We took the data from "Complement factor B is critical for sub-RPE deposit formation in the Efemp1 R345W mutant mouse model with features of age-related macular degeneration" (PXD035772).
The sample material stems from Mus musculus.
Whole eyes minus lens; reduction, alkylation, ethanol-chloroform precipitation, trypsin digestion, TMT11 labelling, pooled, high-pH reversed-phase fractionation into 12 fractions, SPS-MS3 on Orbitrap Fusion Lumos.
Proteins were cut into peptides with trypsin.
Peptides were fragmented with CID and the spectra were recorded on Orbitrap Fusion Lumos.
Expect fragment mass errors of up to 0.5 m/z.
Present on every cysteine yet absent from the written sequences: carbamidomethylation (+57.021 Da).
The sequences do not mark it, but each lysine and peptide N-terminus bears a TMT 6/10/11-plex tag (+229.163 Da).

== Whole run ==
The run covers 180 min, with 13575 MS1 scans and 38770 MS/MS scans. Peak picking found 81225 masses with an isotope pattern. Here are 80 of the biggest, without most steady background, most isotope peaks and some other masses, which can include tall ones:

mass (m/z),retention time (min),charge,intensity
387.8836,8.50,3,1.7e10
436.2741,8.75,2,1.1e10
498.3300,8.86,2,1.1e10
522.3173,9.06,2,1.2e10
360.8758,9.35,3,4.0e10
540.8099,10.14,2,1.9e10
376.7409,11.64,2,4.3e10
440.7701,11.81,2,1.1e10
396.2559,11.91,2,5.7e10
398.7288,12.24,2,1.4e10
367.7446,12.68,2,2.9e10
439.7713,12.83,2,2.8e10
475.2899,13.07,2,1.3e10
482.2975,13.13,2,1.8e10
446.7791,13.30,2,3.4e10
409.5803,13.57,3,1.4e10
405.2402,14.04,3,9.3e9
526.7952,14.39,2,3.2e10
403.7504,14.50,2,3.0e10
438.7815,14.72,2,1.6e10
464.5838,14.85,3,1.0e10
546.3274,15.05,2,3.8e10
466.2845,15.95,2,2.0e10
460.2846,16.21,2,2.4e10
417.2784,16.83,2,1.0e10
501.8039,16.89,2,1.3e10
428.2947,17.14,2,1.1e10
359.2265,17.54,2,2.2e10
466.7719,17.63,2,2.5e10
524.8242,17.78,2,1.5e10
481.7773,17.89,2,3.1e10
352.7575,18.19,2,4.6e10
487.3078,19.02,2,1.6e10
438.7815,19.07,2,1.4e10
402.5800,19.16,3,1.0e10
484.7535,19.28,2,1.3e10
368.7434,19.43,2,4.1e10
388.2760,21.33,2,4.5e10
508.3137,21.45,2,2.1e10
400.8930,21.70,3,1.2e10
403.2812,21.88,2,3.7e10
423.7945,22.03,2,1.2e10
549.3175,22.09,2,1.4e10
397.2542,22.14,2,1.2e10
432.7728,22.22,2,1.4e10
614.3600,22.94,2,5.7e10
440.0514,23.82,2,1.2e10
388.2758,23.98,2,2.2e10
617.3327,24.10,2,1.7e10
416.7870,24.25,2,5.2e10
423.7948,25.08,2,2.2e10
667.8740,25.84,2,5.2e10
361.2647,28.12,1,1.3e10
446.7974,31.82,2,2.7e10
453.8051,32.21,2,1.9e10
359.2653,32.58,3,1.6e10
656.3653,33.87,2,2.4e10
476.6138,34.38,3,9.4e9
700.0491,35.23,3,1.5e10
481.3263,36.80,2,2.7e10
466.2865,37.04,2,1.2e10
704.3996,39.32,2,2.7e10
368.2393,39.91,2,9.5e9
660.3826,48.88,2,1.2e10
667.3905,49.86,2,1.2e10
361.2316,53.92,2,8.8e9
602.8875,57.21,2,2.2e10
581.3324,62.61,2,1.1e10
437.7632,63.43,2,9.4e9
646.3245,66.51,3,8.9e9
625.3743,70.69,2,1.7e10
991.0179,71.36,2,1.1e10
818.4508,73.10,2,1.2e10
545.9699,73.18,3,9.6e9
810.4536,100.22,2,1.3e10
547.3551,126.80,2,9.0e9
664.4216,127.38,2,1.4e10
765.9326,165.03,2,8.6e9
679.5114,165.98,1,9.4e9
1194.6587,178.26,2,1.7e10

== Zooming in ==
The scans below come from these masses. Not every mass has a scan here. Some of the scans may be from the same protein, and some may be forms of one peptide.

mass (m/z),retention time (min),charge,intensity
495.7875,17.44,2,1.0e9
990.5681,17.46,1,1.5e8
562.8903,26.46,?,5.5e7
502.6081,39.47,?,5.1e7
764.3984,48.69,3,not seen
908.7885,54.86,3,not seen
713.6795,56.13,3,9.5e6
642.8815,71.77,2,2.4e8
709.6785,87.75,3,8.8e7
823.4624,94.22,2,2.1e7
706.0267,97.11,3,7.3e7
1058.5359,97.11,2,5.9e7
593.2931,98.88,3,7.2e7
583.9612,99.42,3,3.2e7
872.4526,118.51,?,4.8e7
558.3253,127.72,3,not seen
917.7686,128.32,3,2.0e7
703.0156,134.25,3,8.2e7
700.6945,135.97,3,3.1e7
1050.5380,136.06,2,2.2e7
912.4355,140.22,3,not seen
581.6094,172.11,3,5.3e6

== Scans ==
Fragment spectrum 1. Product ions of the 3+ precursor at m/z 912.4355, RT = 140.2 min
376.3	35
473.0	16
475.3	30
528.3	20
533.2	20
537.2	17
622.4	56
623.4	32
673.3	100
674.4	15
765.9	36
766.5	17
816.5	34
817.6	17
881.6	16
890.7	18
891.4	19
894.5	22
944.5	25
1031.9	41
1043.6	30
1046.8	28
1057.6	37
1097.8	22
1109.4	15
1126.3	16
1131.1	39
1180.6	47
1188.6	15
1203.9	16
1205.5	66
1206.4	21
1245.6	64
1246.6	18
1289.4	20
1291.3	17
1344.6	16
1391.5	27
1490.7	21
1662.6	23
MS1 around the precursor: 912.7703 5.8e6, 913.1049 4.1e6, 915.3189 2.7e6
Ion assignments:
m/z 376.3: y(1)
m/z 475.3: y(2)
m/z 622.4: y(3)
m/z 816.5: y(5)
m/z 944.5: y(7)
m/z 473.0: y(7)^2
m/z 537.2: y(8)^2
m/z 1188.6: y(9)
m/z 1245.6: y(10)
m/z 1344.6: y(11)
m/z 765.9: y(12)^2
m/z 1031.9: y(16)^2
m/z 1203.9: y(20)^2
m/z 673.3: b(5)
m/z 1205.5: b(9)
m/z 1391.5: b(10)
m/z 1490.7: b(11)
m/z 1662.6: b(13)
m/z 1057.6: b(18)^2
m/z 1131.1: b(19)^2
m/z 1180.6: b(20)^2
m/z 894.5: y(14)-H2O^2
m/z 674.4: b(5) 13C
m/z 817.6: y(5) 13C
m/z 1206.4: b(9) 13C
m/z 1246.6: y(10) 13C
What it could be:
- VGTGEPCCDWVGDEGAGHFVK (confidence 99%)

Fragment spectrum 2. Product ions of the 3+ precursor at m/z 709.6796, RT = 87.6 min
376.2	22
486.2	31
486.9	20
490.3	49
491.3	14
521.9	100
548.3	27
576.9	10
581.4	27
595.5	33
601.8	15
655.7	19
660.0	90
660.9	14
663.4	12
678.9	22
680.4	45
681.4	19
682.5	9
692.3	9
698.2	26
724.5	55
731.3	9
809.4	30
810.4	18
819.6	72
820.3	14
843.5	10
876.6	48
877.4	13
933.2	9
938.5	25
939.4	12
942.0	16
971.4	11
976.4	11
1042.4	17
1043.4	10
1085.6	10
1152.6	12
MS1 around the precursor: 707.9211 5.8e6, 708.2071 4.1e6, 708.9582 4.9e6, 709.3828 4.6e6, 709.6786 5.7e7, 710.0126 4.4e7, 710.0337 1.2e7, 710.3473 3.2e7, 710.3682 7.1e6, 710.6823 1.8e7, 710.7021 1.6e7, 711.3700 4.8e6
Ion assignments:
m/z 376.2: y(1)
m/z 490.3: y(2)
m/z 680.4: y(3)
m/z 809.4: y(4)
m/z 938.5: y(5)
m/z 1085.6: y(6)
m/z 971.4: b(6)
m/z 486.2: b(6)^2
m/z 1042.4: b(7)
m/z 521.9: b(7)^2
m/z 595.5: b(8)^2
m/z 660.0: b(9)^2
m/z 724.5: b(10)^2
m/z 819.6: b(11)^2
m/z 876.6: b(12)^2
m/z 663.4: y(3)-NH3
m/z 491.3: y(2) 13C
m/z 681.4: y(3) 13C
m/z 810.4: y(4) 13C
m/z 939.4: y(5) 13C
m/z 1043.4: b(7) 13C
What it could be:
- HEEM(ox)AQAFEEW(kyn)NK (confidence 80%)
- H(ox)EEMAQAFEEW(kyn)NK (confidence 10%)

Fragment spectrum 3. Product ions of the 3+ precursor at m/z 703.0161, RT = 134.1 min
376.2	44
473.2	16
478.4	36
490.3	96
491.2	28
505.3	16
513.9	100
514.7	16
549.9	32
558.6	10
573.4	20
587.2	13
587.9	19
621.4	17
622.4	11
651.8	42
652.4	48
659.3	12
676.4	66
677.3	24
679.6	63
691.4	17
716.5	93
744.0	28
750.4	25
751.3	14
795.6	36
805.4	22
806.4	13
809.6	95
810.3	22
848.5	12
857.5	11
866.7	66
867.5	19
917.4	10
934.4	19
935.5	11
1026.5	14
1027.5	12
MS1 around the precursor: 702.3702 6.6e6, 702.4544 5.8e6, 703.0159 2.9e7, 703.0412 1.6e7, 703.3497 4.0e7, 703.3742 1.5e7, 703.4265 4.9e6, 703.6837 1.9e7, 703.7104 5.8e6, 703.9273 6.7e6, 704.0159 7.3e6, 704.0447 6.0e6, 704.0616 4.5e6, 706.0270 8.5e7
Ion assignments:
m/z 376.2: y(1)
m/z 490.3: y(2)
m/z 676.4: y(3)
m/z 805.4: y(4)
m/z 934.4: y(5)
m/z 478.4: b(6)^2
m/z 1026.5: b(7)
m/z 513.9: b(7)^2
m/z 587.2: b(8)^2
m/z 651.8: b(9)^2
m/z 716.5: b(10)^2
m/z 809.6: b(11)^2
m/z 866.7: b(12)^2
m/z 473.2: y(2)-NH3
m/z 659.3: y(3)-NH3
m/z 917.4: y(5)-NH3
m/z 857.5: b(12)-H2O^2
m/z 491.2: y(2) 13C
m/z 677.3: y(3) 13C
m/z 935.5: y(5) 13C
What it could be:
- HEEMAQAFEEWNK (confidence 99%)

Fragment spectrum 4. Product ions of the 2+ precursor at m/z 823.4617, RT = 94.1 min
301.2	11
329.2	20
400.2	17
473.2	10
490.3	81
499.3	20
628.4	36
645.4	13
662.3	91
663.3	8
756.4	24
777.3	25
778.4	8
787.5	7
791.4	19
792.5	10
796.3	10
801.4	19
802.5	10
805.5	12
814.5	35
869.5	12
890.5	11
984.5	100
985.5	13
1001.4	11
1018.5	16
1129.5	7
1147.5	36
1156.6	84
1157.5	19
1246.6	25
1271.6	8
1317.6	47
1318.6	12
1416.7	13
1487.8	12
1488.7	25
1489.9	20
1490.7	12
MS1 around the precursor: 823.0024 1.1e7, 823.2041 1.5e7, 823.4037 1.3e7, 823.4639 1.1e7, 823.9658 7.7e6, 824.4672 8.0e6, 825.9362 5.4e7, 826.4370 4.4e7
Ion assignments:
m/z 490.3: y(2)
m/z 662.3: y(4)
m/z 777.3: y(5)
m/z 890.5: y(6)
m/z 1018.5: y(7)
m/z 1147.5: y(8)
m/z 1246.6: y(9)
m/z 1317.6: y(10)
m/z 329.2: b(1)
m/z 400.2: b(2)
m/z 499.3: b(3)
m/z 628.4: b(4)
m/z 756.4: b(5)
m/z 869.5: b(6)
m/z 984.5: b(7)
m/z 1156.6: b(9)
m/z 473.2: y(2)-NH3
m/z 1001.4: y(7)-NH3
m/z 1129.5: y(8)-H2O
m/z 301.2: a(1)
m/z 814.5: prec-H2O^2
m/z 663.3: y(4) 13C
m/z 778.4: y(5) 13C
m/z 985.5: b(7) 13C
m/z 1157.5: b(9) 13C
m/z 1318.6: y(10) 13C
What it could be:
- VAVEQLDGDNK (confidence 99%)

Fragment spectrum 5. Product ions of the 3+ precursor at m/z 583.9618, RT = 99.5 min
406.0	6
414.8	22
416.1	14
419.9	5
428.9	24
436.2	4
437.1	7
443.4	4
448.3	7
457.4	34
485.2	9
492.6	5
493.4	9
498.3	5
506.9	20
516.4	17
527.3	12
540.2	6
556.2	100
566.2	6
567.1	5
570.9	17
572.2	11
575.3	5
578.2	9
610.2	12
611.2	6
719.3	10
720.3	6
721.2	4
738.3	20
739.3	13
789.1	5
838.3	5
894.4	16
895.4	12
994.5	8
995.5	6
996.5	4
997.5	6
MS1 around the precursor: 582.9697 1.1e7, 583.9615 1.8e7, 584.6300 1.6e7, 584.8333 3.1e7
Ion assignments: none made
What it could be: no confident match

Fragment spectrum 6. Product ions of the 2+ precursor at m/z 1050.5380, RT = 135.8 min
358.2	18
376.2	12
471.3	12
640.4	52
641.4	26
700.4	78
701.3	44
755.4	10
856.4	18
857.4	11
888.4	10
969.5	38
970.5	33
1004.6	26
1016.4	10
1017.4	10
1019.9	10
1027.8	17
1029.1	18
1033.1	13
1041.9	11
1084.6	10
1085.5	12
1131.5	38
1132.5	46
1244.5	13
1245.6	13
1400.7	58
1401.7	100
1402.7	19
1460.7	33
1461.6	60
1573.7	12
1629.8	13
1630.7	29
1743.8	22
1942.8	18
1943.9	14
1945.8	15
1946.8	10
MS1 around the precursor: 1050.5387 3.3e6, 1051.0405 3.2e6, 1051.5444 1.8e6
Ion assignments:
m/z 376.2: y(1)
m/z 640.4: y(3)
m/z 755.4: y(4)
m/z 856.4: y(5)
m/z 969.5: y(6)
m/z 1084.6: y(7)
m/z 1400.7: y(10)
m/z 1629.8: y(13)
m/z 358.2: b(1)
m/z 471.3: b(2)
m/z 700.4: b(5)
m/z 888.4: b(7)
m/z 1016.4: b(8)
m/z 1131.5: b(9)
m/z 1244.5: b(10)
m/z 1460.7: b(12)
m/z 641.4: y(3) 13C
m/z 701.3: b(5) 13C
m/z 857.4: y(5) 13C
What it could be:
- QIGGDGMQDITDTYK (confidence 99%)

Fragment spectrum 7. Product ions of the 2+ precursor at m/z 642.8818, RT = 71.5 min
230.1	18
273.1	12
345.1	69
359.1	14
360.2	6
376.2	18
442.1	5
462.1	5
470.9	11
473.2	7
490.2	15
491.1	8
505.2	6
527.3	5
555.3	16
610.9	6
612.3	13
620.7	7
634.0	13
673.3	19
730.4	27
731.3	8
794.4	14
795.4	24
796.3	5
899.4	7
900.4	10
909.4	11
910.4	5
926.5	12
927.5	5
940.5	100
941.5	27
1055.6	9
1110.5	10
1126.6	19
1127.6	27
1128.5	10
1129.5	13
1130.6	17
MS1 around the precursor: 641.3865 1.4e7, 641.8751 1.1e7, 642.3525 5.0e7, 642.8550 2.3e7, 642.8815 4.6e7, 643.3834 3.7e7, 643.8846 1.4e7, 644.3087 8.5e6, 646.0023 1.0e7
Ion assignments:
m/z 376.2: y(1)
m/z 505.2: y(2)
m/z 673.3: y(4)
m/z 730.4: y(5)
m/z 940.5: y(7)
m/z 470.9: y(7)^2
m/z 345.1: b(1)
m/z 442.1: b(2)
m/z 555.3: b(3)
m/z 612.3: b(4)
m/z 909.4: b(7)
m/z 359.1: y(1)-NH3
m/z 527.3: a(3)
m/z 634.0: prec-H2O^2
m/z 731.3: y(5) 13C
m/z 910.4: b(7) 13C
m/z 941.5: y(7) 13C
What it could be:
- DPLGPAEK (confidence 99%)

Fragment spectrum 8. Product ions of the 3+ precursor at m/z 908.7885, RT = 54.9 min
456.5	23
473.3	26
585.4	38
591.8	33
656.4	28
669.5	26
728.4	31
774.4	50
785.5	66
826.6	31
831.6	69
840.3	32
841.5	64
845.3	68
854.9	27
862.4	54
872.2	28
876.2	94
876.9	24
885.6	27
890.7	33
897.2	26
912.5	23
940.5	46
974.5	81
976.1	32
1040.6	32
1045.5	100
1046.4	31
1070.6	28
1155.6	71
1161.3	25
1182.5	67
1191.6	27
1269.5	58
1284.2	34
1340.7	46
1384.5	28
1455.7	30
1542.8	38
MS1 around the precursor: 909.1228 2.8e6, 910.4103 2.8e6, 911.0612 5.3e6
Ion assignments:
m/z 774.4: y(6)
m/z 845.3: y(7)
m/z 974.5: y(8)
m/z 1045.5: y(9)
m/z 1182.5: y(10)
m/z 591.8: y(10)^2
m/z 1269.5: y(11)
m/z 1340.7: y(12)
m/z 785.5: y(14)^2
m/z 1070.6: y(20)^2
m/z 1191.6: y(22)^2
m/z 456.5: b(2)
m/z 585.4: b(3)
m/z 656.4: b(4)
m/z 841.5: b(6)
m/z 912.5: b(7)
m/z 1040.6: b(8)
m/z 1155.6: b(9)
m/z 1455.7: b(12)
m/z 728.4: b(12)^2
m/z 1542.8: b(13)
m/z 840.3: b(14)^2
m/z 876.2: b(15)^2
m/z 940.5: b(16)^2
m/z 976.1: b(17)^2
m/z 1161.3: b(20)^2
m/z 831.6: b(14)-H2O^2
m/z 1046.4: y(9) 13C
What it could be:
- LLEAGQAQDTQASHAEANQQQTR (confidence 99%)

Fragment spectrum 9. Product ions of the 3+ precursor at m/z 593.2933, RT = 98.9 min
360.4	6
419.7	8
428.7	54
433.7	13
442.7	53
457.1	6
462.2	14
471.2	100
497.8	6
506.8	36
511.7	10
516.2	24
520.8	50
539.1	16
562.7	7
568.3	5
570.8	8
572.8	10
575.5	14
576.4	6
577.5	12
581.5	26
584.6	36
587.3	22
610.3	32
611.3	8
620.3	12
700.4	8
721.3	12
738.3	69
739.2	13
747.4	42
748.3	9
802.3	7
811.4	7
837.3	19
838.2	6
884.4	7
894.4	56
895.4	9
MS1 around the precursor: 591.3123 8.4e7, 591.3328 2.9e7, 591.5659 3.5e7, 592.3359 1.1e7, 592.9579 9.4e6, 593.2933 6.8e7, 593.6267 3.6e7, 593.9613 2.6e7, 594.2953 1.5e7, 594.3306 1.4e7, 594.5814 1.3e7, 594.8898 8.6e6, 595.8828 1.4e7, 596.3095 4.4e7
Ion assignments:
m/z 539.1: y(4)
m/z 610.3: y(5)
m/z 738.3: y(6)
m/z 837.3: y(7)
m/z 419.7: y(7)^2
m/z 894.4: y(8)
m/z 516.2: y(9)^2
m/z 747.4: b(4)
m/z 884.4: b(5)
m/z 442.7: b(5)^2
m/z 471.2: b(6)^2
m/z 520.8: b(7)^2
m/z 584.6: b(8)^2
m/z 620.3: b(9)^2
m/z 700.4: b(10)^2
m/z 802.3: b(12)^2
m/z 721.3: y(6)-NH3
m/z 462.2: b(6)-H2O^2
m/z 587.3: prec-H2O^3
m/z 611.3: y(5) 13C
m/z 739.2: y(6) 13C
m/z 748.3: b(4) 13C
m/z 838.2: y(7) 13C
m/z 895.4: y(8) 13C
What it could be:
- LW(diox)ADHGVQACFGR (confidence 85%)

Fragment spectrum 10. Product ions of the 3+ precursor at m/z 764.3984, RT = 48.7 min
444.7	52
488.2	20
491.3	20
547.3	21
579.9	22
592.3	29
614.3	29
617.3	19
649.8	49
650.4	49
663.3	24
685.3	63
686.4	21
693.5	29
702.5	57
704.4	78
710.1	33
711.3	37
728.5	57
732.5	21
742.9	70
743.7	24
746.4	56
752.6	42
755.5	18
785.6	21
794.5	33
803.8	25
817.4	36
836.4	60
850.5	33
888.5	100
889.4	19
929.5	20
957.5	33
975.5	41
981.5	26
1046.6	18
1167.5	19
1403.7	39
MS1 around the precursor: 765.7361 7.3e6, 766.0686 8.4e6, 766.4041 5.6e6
Ion assignments:
m/z 491.3: y(2)
m/z 592.3: y(3)
m/z 663.3: y(4)
m/z 888.5: y(6)
m/z 444.7: y(6)^2
m/z 975.5: y(7)
m/z 1046.6: y(8)
m/z 794.5: y(14)^2
m/z 981.5: y(18)^2
m/z 617.3: b(4)
m/z 704.4: b(5)
m/z 957.5: b(8)
m/z 579.9: b(10)^2
m/z 1403.7: b(13)
m/z 702.5: b(13)^2
m/z 850.5: b(16)^2
m/z 785.6: y(14)-H2O^2
m/z 614.3: b(11)-H2O^2
m/z 649.8: b(12)-H2O^2
m/z 693.5: b(13)-H2O^2
m/z 929.5: a(8)
m/z 488.2: a(3) or y(7)^2
m/z 889.4: y(6) 13C
What it could be:
- TNATSPGVNSSASPQATDK (confidence 99%)

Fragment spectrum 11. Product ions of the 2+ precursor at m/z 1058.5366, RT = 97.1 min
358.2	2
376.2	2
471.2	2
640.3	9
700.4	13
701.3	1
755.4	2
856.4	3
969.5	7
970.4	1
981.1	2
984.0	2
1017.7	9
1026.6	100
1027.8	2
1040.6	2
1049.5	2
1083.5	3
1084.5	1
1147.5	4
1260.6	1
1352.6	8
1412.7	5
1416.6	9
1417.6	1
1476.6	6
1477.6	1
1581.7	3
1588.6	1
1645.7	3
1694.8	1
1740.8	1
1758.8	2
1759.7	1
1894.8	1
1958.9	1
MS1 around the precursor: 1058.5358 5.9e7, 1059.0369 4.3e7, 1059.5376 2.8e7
Against scan 6, the neutral mass is about 16.00 Da heavier. Recurring here: that scan's b(2), b(5), y(1), y(3), y(4), y(5) and y(6). Moved by the same mass: that scan's b(9) to 1147.5, b(10) to 1260.6, b(12) to 1476.6, y(10) to 1416.6, y(13) to 1645.7.
Ion assignments:
m/z 376.2: y(1)
m/z 640.3: y(3)
m/z 755.4: y(4)
m/z 856.4: y(5)
m/z 969.5: y(6)
m/z 1416.6: y(10)
m/z 1645.7: y(13)
m/z 471.2: b(2)
m/z 700.4: b(5)
m/z 1147.5: b(9)
m/z 1260.6: b(10)
m/z 1476.6: b(12)
m/z 701.3: b(5) 13C
m/z 970.4: y(6) 13C
m/z 1417.6: y(10) 13C
m/z 1477.6: b(12) 13C
What it could be:
- QIGGDGM(ox)QDITDTYK (confidence 99%)

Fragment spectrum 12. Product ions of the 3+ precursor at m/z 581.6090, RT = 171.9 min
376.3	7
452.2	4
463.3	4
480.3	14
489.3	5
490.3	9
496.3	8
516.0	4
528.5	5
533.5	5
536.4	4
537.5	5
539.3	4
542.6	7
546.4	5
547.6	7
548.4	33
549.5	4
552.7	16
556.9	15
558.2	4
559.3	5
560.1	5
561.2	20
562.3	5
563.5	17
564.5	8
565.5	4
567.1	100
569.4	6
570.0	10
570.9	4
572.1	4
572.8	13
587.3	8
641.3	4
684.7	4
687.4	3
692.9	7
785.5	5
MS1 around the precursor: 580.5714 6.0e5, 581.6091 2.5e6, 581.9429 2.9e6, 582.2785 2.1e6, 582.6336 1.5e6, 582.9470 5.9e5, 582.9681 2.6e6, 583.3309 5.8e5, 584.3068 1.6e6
Ion assignments: none made
What it could be: no peptide assigned

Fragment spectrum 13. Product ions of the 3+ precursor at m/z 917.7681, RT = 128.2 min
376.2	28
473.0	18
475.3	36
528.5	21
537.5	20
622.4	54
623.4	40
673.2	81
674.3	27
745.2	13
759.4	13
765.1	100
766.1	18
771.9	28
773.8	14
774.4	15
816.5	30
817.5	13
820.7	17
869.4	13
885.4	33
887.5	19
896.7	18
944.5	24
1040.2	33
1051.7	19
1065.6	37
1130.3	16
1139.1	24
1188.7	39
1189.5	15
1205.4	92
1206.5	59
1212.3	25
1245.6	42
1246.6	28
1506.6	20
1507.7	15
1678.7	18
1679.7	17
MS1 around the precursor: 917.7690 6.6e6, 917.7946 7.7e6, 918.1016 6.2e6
Compared with scan 1, the neutral mass is about 16.00 Da heavier. Recurring here: that scan's y(1), y(2), y(3), y(5), y(7), y(7)^2, y(8)^2 and y(10). Shifted by that mass, divided by the ion's charge: that scan's b(11) to 1506.6, b(13) to 1678.7, b(18)^2 to 1065.6, b(19)^2 to 1139.1, y(12)^2 to 773.8.
Ion assignments:
m/z 376.2: y(1)
m/z 475.3: y(2)
m/z 622.4: y(3)
m/z 759.4: y(4)
m/z 816.5: y(5)
m/z 887.5: y(6)
m/z 944.5: y(7)
m/z 473.0: y(7)^2
m/z 537.5: y(8)^2
m/z 1245.6: y(10)
m/z 773.8: y(12)^2
m/z 1040.2: y(16)^2
m/z 1212.3: y(20)^2
m/z 1205.4: b(9)
m/z 1506.6: b(11)
m/z 1678.7: b(13)
m/z 1065.6: b(18)^2
m/z 1139.1: b(19)^2
m/z 869.4: y(6)-H2O
m/z 673.2: b(5) or y(11)^2
m/z 1188.7: y(9) or b(20)^2
m/z 817.5: y(5) 13C
m/z 1206.5: b(9) 13C
m/z 1246.6: y(10) 13C
m/z 1507.7: b(11) 13C
m/z 1679.7: b(13) 13C
What it could be:
- VGTGEPCCDW(ox)VGDEGAGHFVK (confidence 65%)
- VGTGEP(ox)CCDWVGDEGAGHFVK (confidence 5%)

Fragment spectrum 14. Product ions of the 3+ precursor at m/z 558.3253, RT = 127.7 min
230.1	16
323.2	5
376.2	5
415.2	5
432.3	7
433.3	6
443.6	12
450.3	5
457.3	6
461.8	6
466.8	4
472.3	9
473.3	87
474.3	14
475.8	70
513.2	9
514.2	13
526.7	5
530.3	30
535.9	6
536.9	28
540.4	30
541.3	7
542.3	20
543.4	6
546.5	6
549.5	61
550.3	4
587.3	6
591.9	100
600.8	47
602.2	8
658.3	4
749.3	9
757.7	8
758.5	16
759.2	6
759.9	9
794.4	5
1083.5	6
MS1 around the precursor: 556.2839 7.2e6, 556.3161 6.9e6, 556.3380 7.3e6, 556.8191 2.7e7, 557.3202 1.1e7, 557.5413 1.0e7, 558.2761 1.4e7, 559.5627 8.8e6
Ion assignments: none made
What it could be: no peptide assigned

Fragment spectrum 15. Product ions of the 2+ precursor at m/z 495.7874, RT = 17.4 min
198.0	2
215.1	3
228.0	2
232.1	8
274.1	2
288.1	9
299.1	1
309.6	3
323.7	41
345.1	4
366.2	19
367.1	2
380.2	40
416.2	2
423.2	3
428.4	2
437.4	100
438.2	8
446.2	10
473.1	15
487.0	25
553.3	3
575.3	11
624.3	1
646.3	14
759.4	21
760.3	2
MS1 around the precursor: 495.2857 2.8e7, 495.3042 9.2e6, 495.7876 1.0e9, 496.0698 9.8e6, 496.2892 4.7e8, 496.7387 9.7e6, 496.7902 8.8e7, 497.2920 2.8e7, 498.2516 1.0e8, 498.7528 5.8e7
Ion assignments:
m/z 232.1: y(2)
m/z 345.1: y(3)
m/z 416.2: y(4)
m/z 553.3: y(5)
m/z 438.2: b(2)
m/z 575.3: b(3)
m/z 646.3: b(4)
m/z 323.7: b(4)^2
m/z 759.4: b(5)
m/z 380.2: b(5)^2
m/z 437.4: b(6)^2
m/z 215.1: y(2)-NH3
m/z 487.0: prec-H2O^2
m/z 760.3: b(5) 13C
What it could be:
- HAHAINV (confidence 99%)

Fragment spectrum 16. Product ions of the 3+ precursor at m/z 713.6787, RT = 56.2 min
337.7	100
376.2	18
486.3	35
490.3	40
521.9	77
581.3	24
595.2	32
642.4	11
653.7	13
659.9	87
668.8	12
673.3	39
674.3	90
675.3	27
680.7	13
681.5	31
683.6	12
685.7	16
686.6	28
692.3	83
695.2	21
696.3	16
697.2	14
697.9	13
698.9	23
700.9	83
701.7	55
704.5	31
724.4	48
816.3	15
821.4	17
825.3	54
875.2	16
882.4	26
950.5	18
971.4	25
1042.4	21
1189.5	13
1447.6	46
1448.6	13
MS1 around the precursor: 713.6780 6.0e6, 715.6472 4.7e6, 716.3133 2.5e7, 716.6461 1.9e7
Relative to scan 3, this peptide measures about 31.99 Da heavier. Shared peaks include scan 3's y(1) and y(2). Moved by the same mass, divided by the ion's charge: scan 3's b(12)^2 to 882.4.
Ion assignments:
m/z 376.2: y(1)
m/z 490.3: y(2)
m/z 692.3: y(3)
m/z 821.4: y(4)
m/z 950.5: y(5)
m/z 971.4: b(6)
m/z 486.3: b(6)^2
m/z 1042.4: b(7)
m/z 521.9: b(7)^2
m/z 1189.5: b(8)
m/z 595.2: b(8)^2
m/z 659.9: b(9)^2
m/z 1447.6: b(10)
m/z 724.4: b(10)^2
m/z 882.4: b(12)^2
m/z 674.3: y(3)-H2O
m/z 816.3: b(11)-H2O^2
m/z 825.3: b(11)^2 or b(5)-H2O
m/z 675.3: y(3)-H2O 13C
m/z 1448.6: b(10) 13C
What it could be:
- HEEM(ox)AQAFEEW(ox)NK (confidence 85%)
- H(ox)EEMAQAFEEW(ox)NK (confidence 5%)

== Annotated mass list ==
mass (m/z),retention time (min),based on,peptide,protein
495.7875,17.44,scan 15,HAHAINV,Ldb3 (or a close relative)
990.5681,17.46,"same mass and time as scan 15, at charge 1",HAHAINV,Ldb3 (or a close relative)
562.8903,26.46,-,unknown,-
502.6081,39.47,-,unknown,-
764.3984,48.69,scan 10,TNATSPGVNSSASPQATDK,Srgap2
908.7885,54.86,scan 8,LLEAGQAQDTQASHAEANQQQTR,Rrbp1
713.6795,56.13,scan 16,HEEM(ox)AQAFEEW(ox)NK (site uncertain),Pgd
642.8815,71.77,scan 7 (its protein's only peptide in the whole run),DPLGPAEK,Olfml3 (rests on one peptide)
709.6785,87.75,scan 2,HEEM(ox)AQAFEEW(kyn)NK (site uncertain),Pgd
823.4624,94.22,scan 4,VAVEQLDGDNK,Usp7
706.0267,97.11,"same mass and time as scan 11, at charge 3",QIGGDGM(ox)QDITDTYK,F13a1
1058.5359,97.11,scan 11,QIGGDGM(ox)QDITDTYK,F13a1
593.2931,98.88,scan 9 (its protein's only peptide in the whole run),LW(diox)ADHGVQACFGR,Gnai2 (rests on one peptide)
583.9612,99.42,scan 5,unknown,-
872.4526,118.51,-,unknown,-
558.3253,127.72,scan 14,unknown,-
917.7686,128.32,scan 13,VGTGEPCCDW(ox)VGDEGAGHFVK (uncertain),"Pgd, if the peptide is right"
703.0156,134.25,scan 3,HEEMAQAFEEWNK,Pgd
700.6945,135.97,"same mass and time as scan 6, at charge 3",QIGGDGMQDITDTYK,F13a1
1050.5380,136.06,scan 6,QIGGDGMQDITDTYK,F13a1
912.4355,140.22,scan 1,VGTGEPCCDWVGDEGAGHFVK,Pgd
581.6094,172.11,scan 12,unknown,-

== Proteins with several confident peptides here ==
- Scans 1, 2, 3 and 16: 2 peptides of 6-phosphogluconate dehydrogenase, decarboxylating (Pgd, Q9DCD0). These scans cover residues 164-184 and 213-225 of its 483 residues. Scan 13 may belong here too.